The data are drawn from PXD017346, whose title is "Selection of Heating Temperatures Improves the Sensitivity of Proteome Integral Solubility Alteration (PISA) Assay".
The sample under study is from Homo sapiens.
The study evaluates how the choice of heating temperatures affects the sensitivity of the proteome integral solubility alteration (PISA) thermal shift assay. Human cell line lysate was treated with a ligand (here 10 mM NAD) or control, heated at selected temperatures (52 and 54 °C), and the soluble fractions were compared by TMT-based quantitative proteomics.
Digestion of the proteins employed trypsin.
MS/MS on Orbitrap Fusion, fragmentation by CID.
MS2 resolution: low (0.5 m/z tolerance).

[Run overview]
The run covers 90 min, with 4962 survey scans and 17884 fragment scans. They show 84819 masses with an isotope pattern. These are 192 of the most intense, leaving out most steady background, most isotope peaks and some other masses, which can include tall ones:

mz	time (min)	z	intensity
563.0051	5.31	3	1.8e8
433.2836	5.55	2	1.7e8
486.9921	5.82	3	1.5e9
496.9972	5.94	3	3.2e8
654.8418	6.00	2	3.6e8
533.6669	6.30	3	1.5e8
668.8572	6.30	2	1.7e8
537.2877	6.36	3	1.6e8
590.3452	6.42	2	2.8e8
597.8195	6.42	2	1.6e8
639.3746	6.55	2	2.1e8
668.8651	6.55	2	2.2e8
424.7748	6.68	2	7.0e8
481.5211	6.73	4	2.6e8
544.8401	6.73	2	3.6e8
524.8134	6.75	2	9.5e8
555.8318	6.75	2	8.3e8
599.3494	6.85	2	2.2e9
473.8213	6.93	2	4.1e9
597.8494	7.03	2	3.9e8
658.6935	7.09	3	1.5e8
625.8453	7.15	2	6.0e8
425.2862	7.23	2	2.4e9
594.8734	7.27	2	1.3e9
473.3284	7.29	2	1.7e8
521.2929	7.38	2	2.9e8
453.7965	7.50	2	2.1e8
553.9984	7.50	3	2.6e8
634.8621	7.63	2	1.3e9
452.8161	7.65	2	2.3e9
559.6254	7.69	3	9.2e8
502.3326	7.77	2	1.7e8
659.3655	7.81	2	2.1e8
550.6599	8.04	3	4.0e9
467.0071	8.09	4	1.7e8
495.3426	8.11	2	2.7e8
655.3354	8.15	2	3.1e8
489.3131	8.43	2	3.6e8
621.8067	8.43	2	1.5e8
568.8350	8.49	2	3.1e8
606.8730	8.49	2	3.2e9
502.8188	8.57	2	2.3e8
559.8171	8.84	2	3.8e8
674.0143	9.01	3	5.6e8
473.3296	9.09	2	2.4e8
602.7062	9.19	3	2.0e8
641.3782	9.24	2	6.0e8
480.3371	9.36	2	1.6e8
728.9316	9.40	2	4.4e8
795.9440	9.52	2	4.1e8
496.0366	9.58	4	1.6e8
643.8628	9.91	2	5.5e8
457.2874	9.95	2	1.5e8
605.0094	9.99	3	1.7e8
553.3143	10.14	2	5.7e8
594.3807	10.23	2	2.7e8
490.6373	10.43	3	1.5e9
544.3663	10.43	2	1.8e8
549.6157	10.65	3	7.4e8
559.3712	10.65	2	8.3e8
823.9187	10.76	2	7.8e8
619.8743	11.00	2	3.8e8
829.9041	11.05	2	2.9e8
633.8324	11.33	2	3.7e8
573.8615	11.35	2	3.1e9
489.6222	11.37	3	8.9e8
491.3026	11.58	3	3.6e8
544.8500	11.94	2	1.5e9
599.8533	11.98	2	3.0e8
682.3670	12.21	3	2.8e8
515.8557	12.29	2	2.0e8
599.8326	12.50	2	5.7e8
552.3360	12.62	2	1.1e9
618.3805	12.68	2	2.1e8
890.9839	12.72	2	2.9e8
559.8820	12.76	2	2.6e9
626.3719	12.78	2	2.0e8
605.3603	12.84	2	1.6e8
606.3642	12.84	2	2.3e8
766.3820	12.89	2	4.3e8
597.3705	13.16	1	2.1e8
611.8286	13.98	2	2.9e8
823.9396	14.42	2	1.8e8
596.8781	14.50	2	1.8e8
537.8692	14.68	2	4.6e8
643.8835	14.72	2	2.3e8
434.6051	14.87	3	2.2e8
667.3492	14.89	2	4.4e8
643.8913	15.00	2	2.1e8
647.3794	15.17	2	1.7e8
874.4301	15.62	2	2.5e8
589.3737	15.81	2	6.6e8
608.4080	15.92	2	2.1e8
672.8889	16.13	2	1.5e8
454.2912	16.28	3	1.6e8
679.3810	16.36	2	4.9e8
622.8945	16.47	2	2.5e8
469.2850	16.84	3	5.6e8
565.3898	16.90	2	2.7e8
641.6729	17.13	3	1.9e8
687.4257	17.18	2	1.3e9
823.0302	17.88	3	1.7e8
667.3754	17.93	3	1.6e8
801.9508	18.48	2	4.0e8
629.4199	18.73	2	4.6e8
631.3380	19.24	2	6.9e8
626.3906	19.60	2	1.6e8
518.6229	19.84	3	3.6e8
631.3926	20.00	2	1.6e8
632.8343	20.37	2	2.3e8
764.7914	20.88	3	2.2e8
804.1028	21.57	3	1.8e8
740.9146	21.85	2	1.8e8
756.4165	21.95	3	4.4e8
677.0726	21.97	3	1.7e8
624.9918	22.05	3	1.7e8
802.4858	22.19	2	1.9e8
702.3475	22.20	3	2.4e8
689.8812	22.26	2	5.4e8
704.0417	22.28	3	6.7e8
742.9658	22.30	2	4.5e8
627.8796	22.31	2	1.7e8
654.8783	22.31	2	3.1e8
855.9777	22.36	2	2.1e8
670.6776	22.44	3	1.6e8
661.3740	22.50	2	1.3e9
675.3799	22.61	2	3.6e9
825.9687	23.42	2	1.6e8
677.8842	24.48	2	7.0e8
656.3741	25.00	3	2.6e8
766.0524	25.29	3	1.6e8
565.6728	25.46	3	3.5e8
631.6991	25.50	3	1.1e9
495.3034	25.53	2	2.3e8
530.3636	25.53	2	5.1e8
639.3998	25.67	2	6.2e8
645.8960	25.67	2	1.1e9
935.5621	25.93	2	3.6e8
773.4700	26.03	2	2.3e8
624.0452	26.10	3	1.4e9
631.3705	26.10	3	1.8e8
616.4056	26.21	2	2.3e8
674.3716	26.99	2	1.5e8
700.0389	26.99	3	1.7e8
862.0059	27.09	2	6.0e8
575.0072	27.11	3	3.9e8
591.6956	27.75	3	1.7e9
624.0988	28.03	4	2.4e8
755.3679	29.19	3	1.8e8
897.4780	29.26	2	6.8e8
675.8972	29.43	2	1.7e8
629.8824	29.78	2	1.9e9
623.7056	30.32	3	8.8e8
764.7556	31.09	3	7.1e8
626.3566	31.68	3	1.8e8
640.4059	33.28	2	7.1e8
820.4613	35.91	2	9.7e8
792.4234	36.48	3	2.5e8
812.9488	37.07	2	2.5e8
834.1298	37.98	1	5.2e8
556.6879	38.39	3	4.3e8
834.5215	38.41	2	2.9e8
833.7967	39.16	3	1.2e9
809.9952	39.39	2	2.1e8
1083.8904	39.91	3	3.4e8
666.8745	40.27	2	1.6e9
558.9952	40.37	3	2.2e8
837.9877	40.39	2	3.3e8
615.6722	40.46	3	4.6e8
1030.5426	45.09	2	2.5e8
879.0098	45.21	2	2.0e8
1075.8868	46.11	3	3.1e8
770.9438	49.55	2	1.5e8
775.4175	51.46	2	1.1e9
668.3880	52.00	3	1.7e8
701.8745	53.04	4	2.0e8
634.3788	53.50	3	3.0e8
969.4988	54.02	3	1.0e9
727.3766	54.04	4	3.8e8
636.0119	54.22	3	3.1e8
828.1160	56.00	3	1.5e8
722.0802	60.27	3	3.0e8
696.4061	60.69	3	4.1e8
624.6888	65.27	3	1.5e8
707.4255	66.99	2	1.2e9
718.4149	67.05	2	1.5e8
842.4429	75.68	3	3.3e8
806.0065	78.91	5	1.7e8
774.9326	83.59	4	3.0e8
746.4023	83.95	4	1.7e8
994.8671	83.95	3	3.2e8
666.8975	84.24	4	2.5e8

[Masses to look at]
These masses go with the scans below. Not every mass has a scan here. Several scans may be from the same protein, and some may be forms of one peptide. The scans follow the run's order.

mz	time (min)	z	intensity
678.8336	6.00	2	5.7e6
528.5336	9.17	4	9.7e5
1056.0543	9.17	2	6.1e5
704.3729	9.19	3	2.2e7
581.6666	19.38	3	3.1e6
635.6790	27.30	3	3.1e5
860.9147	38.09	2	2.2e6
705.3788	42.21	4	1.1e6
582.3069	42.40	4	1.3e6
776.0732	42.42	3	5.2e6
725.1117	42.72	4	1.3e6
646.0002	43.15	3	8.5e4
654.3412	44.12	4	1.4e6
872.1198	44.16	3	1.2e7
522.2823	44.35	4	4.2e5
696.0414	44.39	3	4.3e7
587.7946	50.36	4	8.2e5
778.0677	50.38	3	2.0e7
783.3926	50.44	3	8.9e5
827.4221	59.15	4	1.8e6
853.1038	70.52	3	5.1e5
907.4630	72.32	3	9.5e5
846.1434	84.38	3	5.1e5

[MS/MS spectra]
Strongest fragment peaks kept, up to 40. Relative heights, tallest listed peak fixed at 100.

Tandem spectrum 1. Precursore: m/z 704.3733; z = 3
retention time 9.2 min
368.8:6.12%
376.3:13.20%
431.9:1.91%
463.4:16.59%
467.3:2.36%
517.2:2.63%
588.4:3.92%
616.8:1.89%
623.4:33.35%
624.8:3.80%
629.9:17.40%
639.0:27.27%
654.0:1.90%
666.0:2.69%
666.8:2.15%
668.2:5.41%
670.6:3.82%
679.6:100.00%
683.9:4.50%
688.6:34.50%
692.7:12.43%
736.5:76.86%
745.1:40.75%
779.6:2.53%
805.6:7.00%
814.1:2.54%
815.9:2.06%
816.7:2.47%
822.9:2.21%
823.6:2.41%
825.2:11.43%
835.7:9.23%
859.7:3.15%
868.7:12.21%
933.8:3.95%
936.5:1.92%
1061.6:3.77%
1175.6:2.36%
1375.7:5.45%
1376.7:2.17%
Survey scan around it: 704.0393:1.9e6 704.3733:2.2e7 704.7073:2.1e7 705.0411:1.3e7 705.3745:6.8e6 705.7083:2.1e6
Peak assignments: 376.3 [y1 +K[+229.1629]] | 463.4 [y2 +S] | 623.4 [y3 +C[+57.0215]] | 736.5 [y4 +I] | 368.8 [y4++] | 835.7 [y5 +V] | 936.5 [y6 +T] | 805.6 [b5] | 467.3 [b7++ +GA] | 1061.6 [b8 +Q] | 1175.6 [b9 +N] | 588.4 [b9++] | 639.0 [b10++ +T] | 1375.7 [b11 +V] | 688.6 [b11++] | 745.1 [b12++ +I] | 825.2 [b13++ +C[+57.0215]] | 629.9 [b10-H2O++] | 679.6 [b11-H2O++] | 859.7 [b14-H2O++] | 868.7 [b14++ or y14-H2O++] | 1376.7 [b11 isotope]
Assignment: [+229.1629]-QC[+57.0215]TSVGAQNTVIC[+57.0215]SK[+229.1629] (99%)

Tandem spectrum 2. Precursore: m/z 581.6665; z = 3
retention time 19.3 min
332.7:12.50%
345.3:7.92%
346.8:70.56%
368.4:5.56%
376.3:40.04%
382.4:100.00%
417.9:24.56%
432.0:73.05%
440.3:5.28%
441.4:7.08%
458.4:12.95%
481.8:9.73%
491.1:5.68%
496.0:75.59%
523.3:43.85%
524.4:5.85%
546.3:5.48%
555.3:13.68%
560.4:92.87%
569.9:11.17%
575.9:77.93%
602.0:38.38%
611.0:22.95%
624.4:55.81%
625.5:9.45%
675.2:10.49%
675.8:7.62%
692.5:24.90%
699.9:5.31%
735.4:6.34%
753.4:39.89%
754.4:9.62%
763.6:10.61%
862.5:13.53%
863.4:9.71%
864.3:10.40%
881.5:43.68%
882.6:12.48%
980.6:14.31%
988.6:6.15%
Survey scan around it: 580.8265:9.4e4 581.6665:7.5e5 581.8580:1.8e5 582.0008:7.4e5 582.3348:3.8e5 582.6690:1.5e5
Peak assignments: 376.3 [y1 +K[+229.1629]] | 523.3 [y2 +F] | 624.4 [y3 +T] | 753.4 [y4 +E] | 881.5 [y5 +Q] | 441.4 [y5++] | 980.6 [y6 +V] | 491.1 [y6++] | 699.9 [y10++] | 345.3 [b1 +[+229.1629]-D] | 458.4 [b2 +L] | 555.3 [b3 +P] | 692.5 [b4 +H] | 346.8 [b4++] | 763.6 [b5 +A] | 382.4 [b5++] | 862.5 [b6 +V] | 432.0 [b6++] | 496.0 [b7++ +Q] | 560.4 [b8++ +E] | 611.0 [b9++ +T] | 735.4 [y4-H2O] | 481.8 [y6-H2O++] | 440.3 [b2-H2O] | 602.0 [b9-H2O++] | 575.9 [prec-H2O+++] | 524.4 [y2 isotope] | 625.5 [y3 isotope] | 754.4 [y4 isotope] | 882.6 [y5 isotope]
Assignment: [+229.1629]-DLPHAVQETFK[+229.1629] (99%)

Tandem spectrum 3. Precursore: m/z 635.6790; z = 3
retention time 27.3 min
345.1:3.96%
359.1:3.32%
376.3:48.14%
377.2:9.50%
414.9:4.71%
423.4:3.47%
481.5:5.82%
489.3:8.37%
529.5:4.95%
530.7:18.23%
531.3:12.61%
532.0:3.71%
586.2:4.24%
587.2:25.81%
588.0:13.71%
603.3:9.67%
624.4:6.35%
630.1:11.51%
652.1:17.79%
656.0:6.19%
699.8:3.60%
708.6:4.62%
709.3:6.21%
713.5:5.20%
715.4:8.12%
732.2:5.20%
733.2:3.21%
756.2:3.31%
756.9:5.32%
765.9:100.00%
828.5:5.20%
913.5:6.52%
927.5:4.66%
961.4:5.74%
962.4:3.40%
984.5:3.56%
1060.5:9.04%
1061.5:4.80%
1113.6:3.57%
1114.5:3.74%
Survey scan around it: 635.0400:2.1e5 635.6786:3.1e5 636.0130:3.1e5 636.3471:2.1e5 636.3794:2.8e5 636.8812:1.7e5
Peak assignments: 376.3 [y1 +K[+229.1629]] | 489.3 [y2 +L] | 603.3 [y3 +N] | 423.4 [y5++ +LE] | 345.1 [b1 +[+229.1629]-D] | 961.4 [b6] | 1060.5 [b7 +V] | 530.7 [b7++] | 587.2 [b8++ +L] | 765.9 [b11++ +ENL] | 715.4 [y4-NH3] | 828.5 [y5-NH3] | 927.5 [y6-NH3] | 699.8 [b10-H2O++] | 652.1 [y9++ or b9++] | 377.2 [y1 isotope] | 962.4 [b6 isotope] | 1061.5 [b7 isotope]
Assignment: [+229.1629]-DEETQEVLENLK[+229.1629] (99%)

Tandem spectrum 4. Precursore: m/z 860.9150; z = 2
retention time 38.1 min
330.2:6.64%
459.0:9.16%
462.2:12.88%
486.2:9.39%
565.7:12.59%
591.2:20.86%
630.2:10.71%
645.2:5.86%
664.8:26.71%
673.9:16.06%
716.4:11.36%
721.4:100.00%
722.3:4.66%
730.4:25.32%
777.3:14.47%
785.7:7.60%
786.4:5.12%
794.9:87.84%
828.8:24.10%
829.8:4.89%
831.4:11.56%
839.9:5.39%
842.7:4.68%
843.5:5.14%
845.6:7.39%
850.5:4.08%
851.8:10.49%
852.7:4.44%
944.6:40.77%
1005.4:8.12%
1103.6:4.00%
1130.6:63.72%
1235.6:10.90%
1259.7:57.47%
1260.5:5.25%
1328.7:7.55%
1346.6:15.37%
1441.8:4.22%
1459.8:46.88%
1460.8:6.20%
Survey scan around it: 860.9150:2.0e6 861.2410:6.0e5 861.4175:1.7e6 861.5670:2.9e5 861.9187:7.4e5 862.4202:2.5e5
Peak assignments: 462.2 [y4] | 591.2 [y5 +E] | 777.3 [y6 +W] | 1005.4 [y8 +DL] | 1235.6 [y10 +TE] | 486.2 [b3 +[+229.1629]-NAA] | 716.4 [b5 +TE] | 831.4 [b6 +D] | 944.6 [b7 +L] | 1130.6 [b8 +W] | 1259.7 [b9 +E] | 1346.6 [b10 +S] | 1459.8 [b11 +L] | 1328.7 [b10-H2O] | 1441.8 [b11-H2O] | 851.8 [prec-H2O++] | 1260.5 [b9 isotope] | 1460.8 [b11 isotope]
Assignment: [+229.1629]-NAATEDLWESLEN (99%)

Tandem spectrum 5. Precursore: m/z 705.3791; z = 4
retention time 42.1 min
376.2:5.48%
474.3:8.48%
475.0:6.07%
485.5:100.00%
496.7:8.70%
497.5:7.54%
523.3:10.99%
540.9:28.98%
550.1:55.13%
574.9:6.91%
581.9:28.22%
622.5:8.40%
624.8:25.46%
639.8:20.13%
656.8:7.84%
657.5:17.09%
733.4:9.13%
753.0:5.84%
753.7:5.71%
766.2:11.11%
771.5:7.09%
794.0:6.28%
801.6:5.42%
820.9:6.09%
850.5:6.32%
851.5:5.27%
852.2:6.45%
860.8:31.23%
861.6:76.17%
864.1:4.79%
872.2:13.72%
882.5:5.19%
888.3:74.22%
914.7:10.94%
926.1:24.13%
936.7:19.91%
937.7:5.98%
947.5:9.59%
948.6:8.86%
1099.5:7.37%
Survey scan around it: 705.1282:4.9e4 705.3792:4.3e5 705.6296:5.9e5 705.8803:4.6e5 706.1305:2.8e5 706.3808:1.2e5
Peak assignments: 376.2 [y1 +K[+229.1629]] | 523.3 [y2 +F] | 622.5 [y3 +V] | 850.5 [y5 +PM] | 947.5 [y6 +P] | 474.3 [y6++] | 550.1 [y7++ +E[+21.9819]] | 771.5 [y11++] | 820.9 [y17+++] | 496.7 [b4++] | 574.9 [b6++ +GV] | 639.8 [b7++ +E] | 753.0 [b9++ +LN] | 860.8 [b11++ +TD] | 936.7 [b12++ +E[+21.9819]]
Assignment: [+229.1629]-EK[+229.1629]FEGVELNTDEPPMVFK[+229.1629] with a sodium ion in place of a proton (+21.982 Da) (unlocalised) (90%)

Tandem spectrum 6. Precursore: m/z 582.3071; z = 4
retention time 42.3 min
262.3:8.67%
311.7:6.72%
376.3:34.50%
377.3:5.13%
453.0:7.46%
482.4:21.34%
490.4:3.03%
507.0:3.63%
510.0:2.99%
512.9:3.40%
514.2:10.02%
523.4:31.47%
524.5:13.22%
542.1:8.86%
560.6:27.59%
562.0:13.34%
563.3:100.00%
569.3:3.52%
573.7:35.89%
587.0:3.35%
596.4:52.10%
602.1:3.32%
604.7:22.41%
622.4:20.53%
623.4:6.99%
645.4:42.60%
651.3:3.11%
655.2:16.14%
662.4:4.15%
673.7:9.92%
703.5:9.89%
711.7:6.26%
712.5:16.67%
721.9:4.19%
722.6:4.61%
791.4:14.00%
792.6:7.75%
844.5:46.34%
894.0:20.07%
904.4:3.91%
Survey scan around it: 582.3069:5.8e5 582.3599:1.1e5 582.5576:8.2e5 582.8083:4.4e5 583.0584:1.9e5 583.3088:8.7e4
Relative to scan 5, the neutral mass is about 492.29 Da lighter. Recurring here: scan 5's y1, y2 and y3.
Peak assignments: 376.3 [y1 +K[+229.1629]] | 523.4 [y2 +F] | 262.3 [y2++] | 622.4 [y3 +V] | 311.7 [y3++] | 482.4 [y6++ +PPM[+15.9949]] | 604.7 [y8++ +DE] | 655.2 [y9++ +T] | 377.3 [b1 +[+229.1629]-F] | 563.3 [b3 +EG] | 662.4 [b4 +V] | 791.4 [b5 +E] | 904.4 [b6 +L] | 560.6 [b8++ +NT] | 721.9 [b11-H2O++] | 524.5 [y2 isotope] | 623.4 [y3 isotope] | 792.6 [b5 isotope]
Assignment: [+229.1629]-FEGVELNTDEPPM[+15.9949]VFK[+229.1629] (99%)

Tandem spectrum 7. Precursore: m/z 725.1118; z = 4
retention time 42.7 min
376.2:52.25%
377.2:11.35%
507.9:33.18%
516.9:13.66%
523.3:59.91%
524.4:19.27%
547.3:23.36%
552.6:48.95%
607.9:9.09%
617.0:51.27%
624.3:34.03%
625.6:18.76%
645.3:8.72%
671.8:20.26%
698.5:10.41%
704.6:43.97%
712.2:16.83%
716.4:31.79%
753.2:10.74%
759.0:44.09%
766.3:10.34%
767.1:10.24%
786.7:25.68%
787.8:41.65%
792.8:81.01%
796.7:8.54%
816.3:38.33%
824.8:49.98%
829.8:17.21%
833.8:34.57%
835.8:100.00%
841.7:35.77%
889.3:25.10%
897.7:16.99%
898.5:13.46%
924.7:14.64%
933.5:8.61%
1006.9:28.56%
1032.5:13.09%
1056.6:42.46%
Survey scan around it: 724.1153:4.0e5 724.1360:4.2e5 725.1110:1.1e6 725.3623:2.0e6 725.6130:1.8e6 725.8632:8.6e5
Peak assignments: 376.2 [y1 +K[+229.1629]] | 523.3 [y2 +F] | 624.3 [y3 +T] | 833.8 [y12++] | 933.5 [y14++ +AE] | 547.3 [b3 +[+229.1629]-STE] | 1032.5 [b8] | 516.9 [b8++] | 645.3 [b11++ +AEG] | 766.3 [b13++ +NQ] | 1006.9 [b17++] | 816.3 [b6 or b14++] | 897.7 [b15++ or y13++] | 377.2 [y1 isotope] | 524.4 [y2 isotope]
Assignment: [+229.1629]-STEPDGSEAEGNQVYFAVYTFK[+229.1629] (99%)

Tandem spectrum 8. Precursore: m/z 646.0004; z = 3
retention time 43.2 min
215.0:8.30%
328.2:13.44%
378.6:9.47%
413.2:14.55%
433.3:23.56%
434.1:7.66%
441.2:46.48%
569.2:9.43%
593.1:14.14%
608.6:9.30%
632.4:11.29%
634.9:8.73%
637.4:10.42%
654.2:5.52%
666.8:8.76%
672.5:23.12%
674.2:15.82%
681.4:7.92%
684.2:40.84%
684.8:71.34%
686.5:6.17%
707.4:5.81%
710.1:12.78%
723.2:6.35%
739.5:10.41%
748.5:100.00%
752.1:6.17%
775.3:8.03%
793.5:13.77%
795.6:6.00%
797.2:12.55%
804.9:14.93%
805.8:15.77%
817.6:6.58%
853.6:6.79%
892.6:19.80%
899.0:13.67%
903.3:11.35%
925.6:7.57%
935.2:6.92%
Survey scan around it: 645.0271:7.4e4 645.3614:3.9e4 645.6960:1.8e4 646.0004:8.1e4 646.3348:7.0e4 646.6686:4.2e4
Peak assignments: 433.3 [y2 +GK[+229.1629]] | 593.1 [y3 +C[+57.0215]] | 684.8 [y10++] | 748.5 [y11++ +Q] | 804.9 [y12++ +I] | 328.2 [b3 +[+42.0106]-AVD] | 441.2 [b4 +I] | 569.2 [b5 +Q] | 672.5 [b12++] | 853.6 [y13-H2O++] | 413.2 [a4] | 434.1 [y2 isotope]
Assignment: [+42.0106]-AVDIQPAC[+57.0215]LGLYC[+57.0215]GK[+229.1629] (99%)

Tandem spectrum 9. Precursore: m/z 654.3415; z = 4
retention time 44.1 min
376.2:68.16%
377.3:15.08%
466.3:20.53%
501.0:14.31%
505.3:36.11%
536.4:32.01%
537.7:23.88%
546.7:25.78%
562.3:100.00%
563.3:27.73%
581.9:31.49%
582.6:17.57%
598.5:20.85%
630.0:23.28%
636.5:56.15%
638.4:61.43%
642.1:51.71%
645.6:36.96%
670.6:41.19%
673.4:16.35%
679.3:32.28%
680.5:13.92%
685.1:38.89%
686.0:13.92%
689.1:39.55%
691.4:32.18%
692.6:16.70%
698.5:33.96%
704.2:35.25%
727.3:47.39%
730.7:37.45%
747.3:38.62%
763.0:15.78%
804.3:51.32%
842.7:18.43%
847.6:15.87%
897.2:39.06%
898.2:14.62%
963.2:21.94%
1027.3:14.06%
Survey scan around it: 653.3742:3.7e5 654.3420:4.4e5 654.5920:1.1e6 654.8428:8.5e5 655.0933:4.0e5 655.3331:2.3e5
Peak assignments: 376.2 [y1 +K[+229.1629]] | 505.3 [y2 +E] | 562.3 [y3 +G] | 691.4 [y4 +E] | 670.6 [y10++] | 727.3 [y11++ +L] | 842.7 [y13++ +C[+57.0215]A] | 466.3 [b8++] | 581.9 [b10++ +C[+57.0215]A] | 638.4 [b11++ +L] | 689.1 [b12++ +T] | 1027.3 [b18++] | 673.4 [y4-H2O] | 847.6 [b15-H2O++] | 377.3 [y1 isotope] | 563.3 [y3 isotope]
Assignment: [+229.1629]-SASLDNGGC[+57.0215]ALTTFSVLEGEK[+229.1629] (90%)

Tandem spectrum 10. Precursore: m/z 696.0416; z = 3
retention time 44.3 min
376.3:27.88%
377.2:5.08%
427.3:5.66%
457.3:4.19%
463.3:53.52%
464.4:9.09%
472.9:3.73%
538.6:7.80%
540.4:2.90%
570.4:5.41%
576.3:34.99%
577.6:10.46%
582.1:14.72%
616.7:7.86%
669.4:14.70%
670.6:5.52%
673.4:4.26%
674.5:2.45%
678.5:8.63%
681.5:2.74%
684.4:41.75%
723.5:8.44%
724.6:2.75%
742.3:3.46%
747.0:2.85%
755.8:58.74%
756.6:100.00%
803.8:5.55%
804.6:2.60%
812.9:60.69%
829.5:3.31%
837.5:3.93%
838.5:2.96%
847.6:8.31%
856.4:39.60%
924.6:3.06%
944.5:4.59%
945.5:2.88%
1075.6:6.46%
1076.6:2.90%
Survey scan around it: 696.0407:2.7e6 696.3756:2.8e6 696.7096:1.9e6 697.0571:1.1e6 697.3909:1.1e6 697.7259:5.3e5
Peak assignments: 376.3 [y1 +K[+229.1629]] | 463.3 [y2 +S] | 576.3 [y3 +L] | 723.5 [y4 +F] | 837.5 [y5 +N] | 924.6 [y6 +S] | 457.3 [b3 +[+229.1629]-GAV] | 570.4 [b4 +L] | 669.4 [b5 +V] | 829.5 [b6 +C[+57.0215]] | 944.5 [b7 +D] | 472.9 [b7++] | 1075.6 [b8 +M] | 582.1 [b9++ +S] | 755.8 [b12++ +SNF] | 812.9 [b13++ +L] | 856.4 [b14++ +S] | 673.4 [b11-H2O++] | 747.0 [b12-H2O++] | 377.2 [y1 isotope] | 464.4 [y2 isotope] | 670.6 [b5 isotope] | 724.6 [y4 isotope] | 945.5 [b7 isotope] | 1076.6 [b8 isotope]
Assignment: [+229.1629]-GAVLVC[+57.0215]DMSSNFLSK[+229.1629] (99%)

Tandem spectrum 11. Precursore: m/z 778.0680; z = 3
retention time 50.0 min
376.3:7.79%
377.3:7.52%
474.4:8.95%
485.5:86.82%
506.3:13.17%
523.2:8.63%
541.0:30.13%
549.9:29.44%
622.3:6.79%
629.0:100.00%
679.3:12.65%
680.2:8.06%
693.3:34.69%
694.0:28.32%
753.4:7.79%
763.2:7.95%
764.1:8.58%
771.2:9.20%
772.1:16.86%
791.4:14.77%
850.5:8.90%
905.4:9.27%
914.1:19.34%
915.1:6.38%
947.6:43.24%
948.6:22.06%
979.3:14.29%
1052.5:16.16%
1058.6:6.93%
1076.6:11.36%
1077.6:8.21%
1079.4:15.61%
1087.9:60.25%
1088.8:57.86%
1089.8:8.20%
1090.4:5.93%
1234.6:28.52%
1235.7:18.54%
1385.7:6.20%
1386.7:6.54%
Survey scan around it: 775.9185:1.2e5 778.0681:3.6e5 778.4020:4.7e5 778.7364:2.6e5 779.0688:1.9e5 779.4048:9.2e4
Compared with scan 5, the neutral mass is about 486.31 Da lighter. The peaks in common include that scan's y1, y3, y5, y6, y6++ and y11++. Shifted by that mass, divided by the ion's charge: that scan's b12++ to 693.3 (b10++ here).
Peak assignments: 376.3 [y1 +K[+229.1629]] | 622.3 [y3 +VF] | 753.4 [y4 +M] | 850.5 [y5 +P] | 947.6 [y6 +P] | 474.4 [y6++] | 1076.6 [y7 +E] | 771.2 [y11++] | 914.1 [y14++ +GVE] | 506.3 [b2 +[+229.1629]-FE] | 791.4 [b5 +GVE] | 629.0 [b9++] | 1385.7 [b10 +E] | 693.3 [b10++] | 979.3 [b15++] | 1058.6 [y7-H2O] | 948.6 [y6 isotope] | 1077.6 [y7 isotope] | 1386.7 [b10 isotope]
Assignment: [+229.1629]-FEGVELNTDEPPMVFK[+229.1629] with a sodium ion in place of a proton (+21.982 Da) (unlocalised) (90%)

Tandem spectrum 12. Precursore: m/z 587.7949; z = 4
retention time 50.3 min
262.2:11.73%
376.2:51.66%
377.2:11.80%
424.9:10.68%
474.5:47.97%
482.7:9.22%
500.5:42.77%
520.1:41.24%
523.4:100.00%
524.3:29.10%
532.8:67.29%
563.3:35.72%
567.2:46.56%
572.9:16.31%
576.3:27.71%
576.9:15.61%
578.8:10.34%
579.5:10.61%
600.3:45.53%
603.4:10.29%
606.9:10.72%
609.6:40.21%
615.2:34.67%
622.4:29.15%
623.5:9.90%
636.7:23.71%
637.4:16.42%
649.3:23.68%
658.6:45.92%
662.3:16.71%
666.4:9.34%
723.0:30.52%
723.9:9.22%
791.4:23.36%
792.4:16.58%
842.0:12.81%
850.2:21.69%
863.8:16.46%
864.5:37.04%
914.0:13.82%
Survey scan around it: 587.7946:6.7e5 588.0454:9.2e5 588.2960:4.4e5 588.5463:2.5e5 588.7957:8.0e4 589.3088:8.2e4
Relative to scan 11, the neutral mass is about 15.97 Da heavier. Recurring here: scan 11's b5, y1, y3 and y6++. Shifted by that mass, divided by the ion's charge: scan 11's b9++ to 636.7.
Peak assignments: 376.2 [y1 +K[+229.1629]] | 523.4 [y2 +F] | 262.2 [y2++] | 622.4 [y3 +V] | 474.5 [y6++ +PPM] | 615.2 [y8++ +D[+37.9469]E] | 723.0 [y10++ +NT] | 563.3 [b3 +[+229.1629]-FEG] | 662.3 [b4 +V] | 791.4 [b5 +E] | 636.7 [b9++] | 863.8 [b13++] | 524.3 [y2 isotope] | 623.5 [y3 isotope]
Assignment: [+229.1629]-FEGVELNTDEPPMVFK[+229.1629], carrying a calcium ion in place of two protons (+37.947 Da) at an undetermined site (90%)

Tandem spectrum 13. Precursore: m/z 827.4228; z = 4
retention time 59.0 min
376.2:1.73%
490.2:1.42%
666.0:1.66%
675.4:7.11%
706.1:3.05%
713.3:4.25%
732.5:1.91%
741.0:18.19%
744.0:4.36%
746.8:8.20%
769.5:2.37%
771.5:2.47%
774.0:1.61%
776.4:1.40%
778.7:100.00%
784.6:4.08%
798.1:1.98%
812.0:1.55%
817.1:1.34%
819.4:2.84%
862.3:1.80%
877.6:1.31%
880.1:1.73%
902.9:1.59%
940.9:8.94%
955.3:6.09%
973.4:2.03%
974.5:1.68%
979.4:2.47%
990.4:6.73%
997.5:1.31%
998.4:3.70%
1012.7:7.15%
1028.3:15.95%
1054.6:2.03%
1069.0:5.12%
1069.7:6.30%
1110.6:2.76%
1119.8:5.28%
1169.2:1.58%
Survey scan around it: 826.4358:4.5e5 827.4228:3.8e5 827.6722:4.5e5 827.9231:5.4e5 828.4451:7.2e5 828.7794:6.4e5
Peak assignments: 973.4 [y8] | 778.7 [y13++] | 940.9 [b14++] | 713.3 [y6-H2O] | 955.3 [y8-H2O]
Assignment: [+229.1629]-IQEELEHLNQASEEINQVELQLDEAR (60%)

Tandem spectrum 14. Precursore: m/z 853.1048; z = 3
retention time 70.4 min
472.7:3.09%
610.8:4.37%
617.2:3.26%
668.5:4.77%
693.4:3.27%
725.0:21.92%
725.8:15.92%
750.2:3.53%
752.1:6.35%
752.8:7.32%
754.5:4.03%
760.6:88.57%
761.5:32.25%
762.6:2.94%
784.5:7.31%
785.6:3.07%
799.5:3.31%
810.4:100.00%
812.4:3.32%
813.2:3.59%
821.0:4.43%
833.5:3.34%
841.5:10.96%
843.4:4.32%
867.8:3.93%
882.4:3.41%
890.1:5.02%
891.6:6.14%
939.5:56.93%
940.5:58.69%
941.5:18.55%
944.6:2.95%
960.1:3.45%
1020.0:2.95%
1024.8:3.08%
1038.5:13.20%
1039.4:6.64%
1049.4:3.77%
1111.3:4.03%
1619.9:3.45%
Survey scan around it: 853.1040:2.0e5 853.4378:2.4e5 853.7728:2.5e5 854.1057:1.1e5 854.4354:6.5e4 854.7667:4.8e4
Peak assignments: 939.5 [y7] | 1038.5 [y8 +V] | 940.5 [y16++] | 891.6 [b5] | 668.5 [b9++] | 725.0 [b10++ +L] | 760.6 [b11++ +A] | 810.4 [b12++ +V] | 1039.4 [y8 isotope]
Assignment: [+229.1629]-W[+31.9898]TQTLSELDLAVPFC[+57.0215]VNFR (35%)

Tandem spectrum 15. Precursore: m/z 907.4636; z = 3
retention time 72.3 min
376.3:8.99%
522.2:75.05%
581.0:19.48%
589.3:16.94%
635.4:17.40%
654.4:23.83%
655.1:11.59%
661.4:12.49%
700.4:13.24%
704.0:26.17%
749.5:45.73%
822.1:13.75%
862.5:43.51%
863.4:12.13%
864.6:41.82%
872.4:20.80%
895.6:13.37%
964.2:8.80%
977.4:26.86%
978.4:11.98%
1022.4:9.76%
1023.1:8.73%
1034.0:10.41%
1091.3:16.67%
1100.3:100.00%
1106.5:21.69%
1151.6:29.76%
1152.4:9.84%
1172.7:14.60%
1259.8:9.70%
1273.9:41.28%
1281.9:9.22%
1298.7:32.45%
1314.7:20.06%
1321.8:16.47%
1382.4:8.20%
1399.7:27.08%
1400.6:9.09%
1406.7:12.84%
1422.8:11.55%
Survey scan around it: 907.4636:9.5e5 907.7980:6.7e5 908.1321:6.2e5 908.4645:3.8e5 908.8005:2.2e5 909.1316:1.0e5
Peak assignments: 522.2 [y4] | 635.4 [y5 +L] | 864.6 [y7 +DN] | 1106.5 [y9 +EL] | 1321.8 [y11 +SQ] | 661.4 [y11++] | 1422.8 [y12 +T] | 589.3 [b3 +[+229.1629]-LFV] | 862.5 [b5 +C[+57.0215]I] | 1022.4 [b6 +C[+57.0215]] | 1151.6 [b7 +E] | 1298.7 [b8 +F] | 1399.7 [b9 +T] | 700.4 [b9++] | 872.4 [b12++ +SQE] | 1100.3 [b16++] | 1273.9 [b19++ +PLH] | 1091.3 [b16-H2O++] | 749.5 [y6 or b4] | 977.4 [y8 or b14-H2O++] | 863.4 [b5 isotope] | 1152.4 [b7 isotope] | 1400.6 [b9 isotope]
Assignment: [+229.1629]-LFVC[+57.0215]IC[+57.0215]EFTSQELDNLPLHR (99%)

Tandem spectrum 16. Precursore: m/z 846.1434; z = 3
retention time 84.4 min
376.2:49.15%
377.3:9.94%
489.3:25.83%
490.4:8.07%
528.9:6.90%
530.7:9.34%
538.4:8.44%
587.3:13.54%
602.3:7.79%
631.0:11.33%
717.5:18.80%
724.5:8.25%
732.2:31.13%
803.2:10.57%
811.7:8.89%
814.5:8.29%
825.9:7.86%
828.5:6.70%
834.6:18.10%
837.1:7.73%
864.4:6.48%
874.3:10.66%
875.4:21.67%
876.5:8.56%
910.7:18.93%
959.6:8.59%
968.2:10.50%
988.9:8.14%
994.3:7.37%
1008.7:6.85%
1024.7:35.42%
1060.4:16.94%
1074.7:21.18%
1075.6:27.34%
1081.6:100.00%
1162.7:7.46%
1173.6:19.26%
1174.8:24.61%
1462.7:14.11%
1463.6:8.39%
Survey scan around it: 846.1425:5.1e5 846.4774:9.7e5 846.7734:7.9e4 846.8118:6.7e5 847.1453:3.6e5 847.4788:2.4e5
Peak assignments: 376.2 [y1 +K[+229.1629]] | 489.3 [y2 +I] | 602.3 [y3 +L] | 717.5 [y4 +D] | 864.4 [y5 +F] | 1074.7 [y7 +PL] | 1060.4 [b7] | 1173.6 [b8 +L] | 587.3 [b8++] | 631.0 [b9++ +S] | 1462.7 [b11 +DS] | 732.2 [b11++] | 837.1 [b13++ +PL] | 910.7 [b14++ +F] | 968.2 [b15++ +D] | 1024.7 [b16++ +L] | 1081.6 [b17++ +I] | 528.9 [y7-H2O++] | 377.3 [y1 isotope] | 490.4 [y2 isotope] | 1463.6 [b11 isotope]
Assignment: [+229.1629]-IMESLAWLSDSPLFDLIK[+229.1629] (99%)

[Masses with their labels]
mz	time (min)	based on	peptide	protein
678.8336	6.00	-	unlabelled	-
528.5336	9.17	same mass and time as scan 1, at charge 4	[+229.1629]-QC[+57.0215]TSVGAQNTVIC[+57.0215]SK[+229.1629]	EPCAM
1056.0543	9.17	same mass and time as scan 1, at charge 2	[+229.1629]-QC[+57.0215]TSVGAQNTVIC[+57.0215]SK[+229.1629]	EPCAM
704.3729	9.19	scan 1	[+229.1629]-QC[+57.0215]TSVGAQNTVIC[+57.0215]SK[+229.1629]	EPCAM
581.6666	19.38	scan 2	[+229.1629]-DLPHAVQETFK[+229.1629]	RB1
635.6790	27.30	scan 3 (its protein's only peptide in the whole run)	[+229.1629]-DEETQEVLENLK[+229.1629]	SDF4 (rests on one peptide)
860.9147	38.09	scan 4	[+229.1629]-NAATEDLWESLEN	NPEPPS
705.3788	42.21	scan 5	[+229.1629]-EK[+229.1629]FEGVELNTDEPPMVFK[+229.1629], carrying a sodium ion in place of a proton (+21.982 Da) at an undetermined site	USP14
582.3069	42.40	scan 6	[+229.1629]-FEGVELNTDEPPM[+15.9949]VFK[+229.1629]	USP14
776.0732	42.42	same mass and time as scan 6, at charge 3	[+229.1629]-FEGVELNTDEPPM[+15.9949]VFK[+229.1629]	USP14
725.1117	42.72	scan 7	[+229.1629]-STEPDGSEAEGNQVYFAVYTFK[+229.1629]	DNMBP
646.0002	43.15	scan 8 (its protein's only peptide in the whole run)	[+42.0106]-AVDIQPAC[+57.0215]LGLYC[+57.0215]GK[+229.1629]	JKAMP (rests on one peptide)
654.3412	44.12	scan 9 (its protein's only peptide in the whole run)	[+229.1629]-SASLDNGGC[+57.0215]ALTTFSVLEGEK[+229.1629]	SOAT1 (rests on one peptide)
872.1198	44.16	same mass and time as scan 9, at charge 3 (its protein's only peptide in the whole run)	[+229.1629]-SASLDNGGC[+57.0215]ALTTFSVLEGEK[+229.1629]	SOAT1 (rests on one peptide)
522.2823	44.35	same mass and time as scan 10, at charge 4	[+229.1629]-GAVLVC[+57.0215]DMSSNFLSK[+229.1629]	PSAT1
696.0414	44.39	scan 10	[+229.1629]-GAVLVC[+57.0215]DMSSNFLSK[+229.1629]	PSAT1
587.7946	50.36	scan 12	[+229.1629]-FEGVELNTDEPPMVFK[+229.1629] plus a calcium ion in place of two protons (+37.947 Da), site not determined	USP14
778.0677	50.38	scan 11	[+229.1629]-FEGVELNTDEPPMVFK[+229.1629] with a sodium ion in place of a proton (+21.982 Da); the site is not settled	USP14
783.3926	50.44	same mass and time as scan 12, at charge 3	[+229.1629]-FEGVELNTDEPPMVFK[+229.1629], carrying a calcium ion in place of two protons (+37.947 Da) at an undetermined site	USP14
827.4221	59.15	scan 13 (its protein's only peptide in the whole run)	[+229.1629]-IQEELEHLNQASEEINQVELQLDEAR (uncertain)	SH3BP5L, if the peptide is right (rests on one peptide)
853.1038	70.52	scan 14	[+229.1629]-W[+31.9898]TQTLSELDLAVPFC[+57.0215]VNFR (only a guess)	NUDC, if the peptide is right
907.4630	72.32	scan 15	[+229.1629]-LFVC[+57.0215]IC[+57.0215]EFTSQELDNLPLHR	DNMBP
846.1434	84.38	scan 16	[+229.1629]-IMESLAWLSDSPLFDLIK[+229.1629]	RB1

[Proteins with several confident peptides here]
- Scans 2 and 16: 2 peptides of Retinoblastoma-associated protein (RB1, P06400). These scans cover residues 557-574 and 730-740 of its 928 residues.
- Scans 5, 6, 11 and 12: 2 peptides of Ubiquitin carboxyl-terminal hydrolase 14 (USP14, P54578). These scans cover residues 13-30 of its 494 residues.
- Scans 7 and 15: 2 peptides of Dynamin-binding protein (DNMBP, Q6XZF7). These scans cover residues 70-89 and 1504-1525 of its 1577 residues.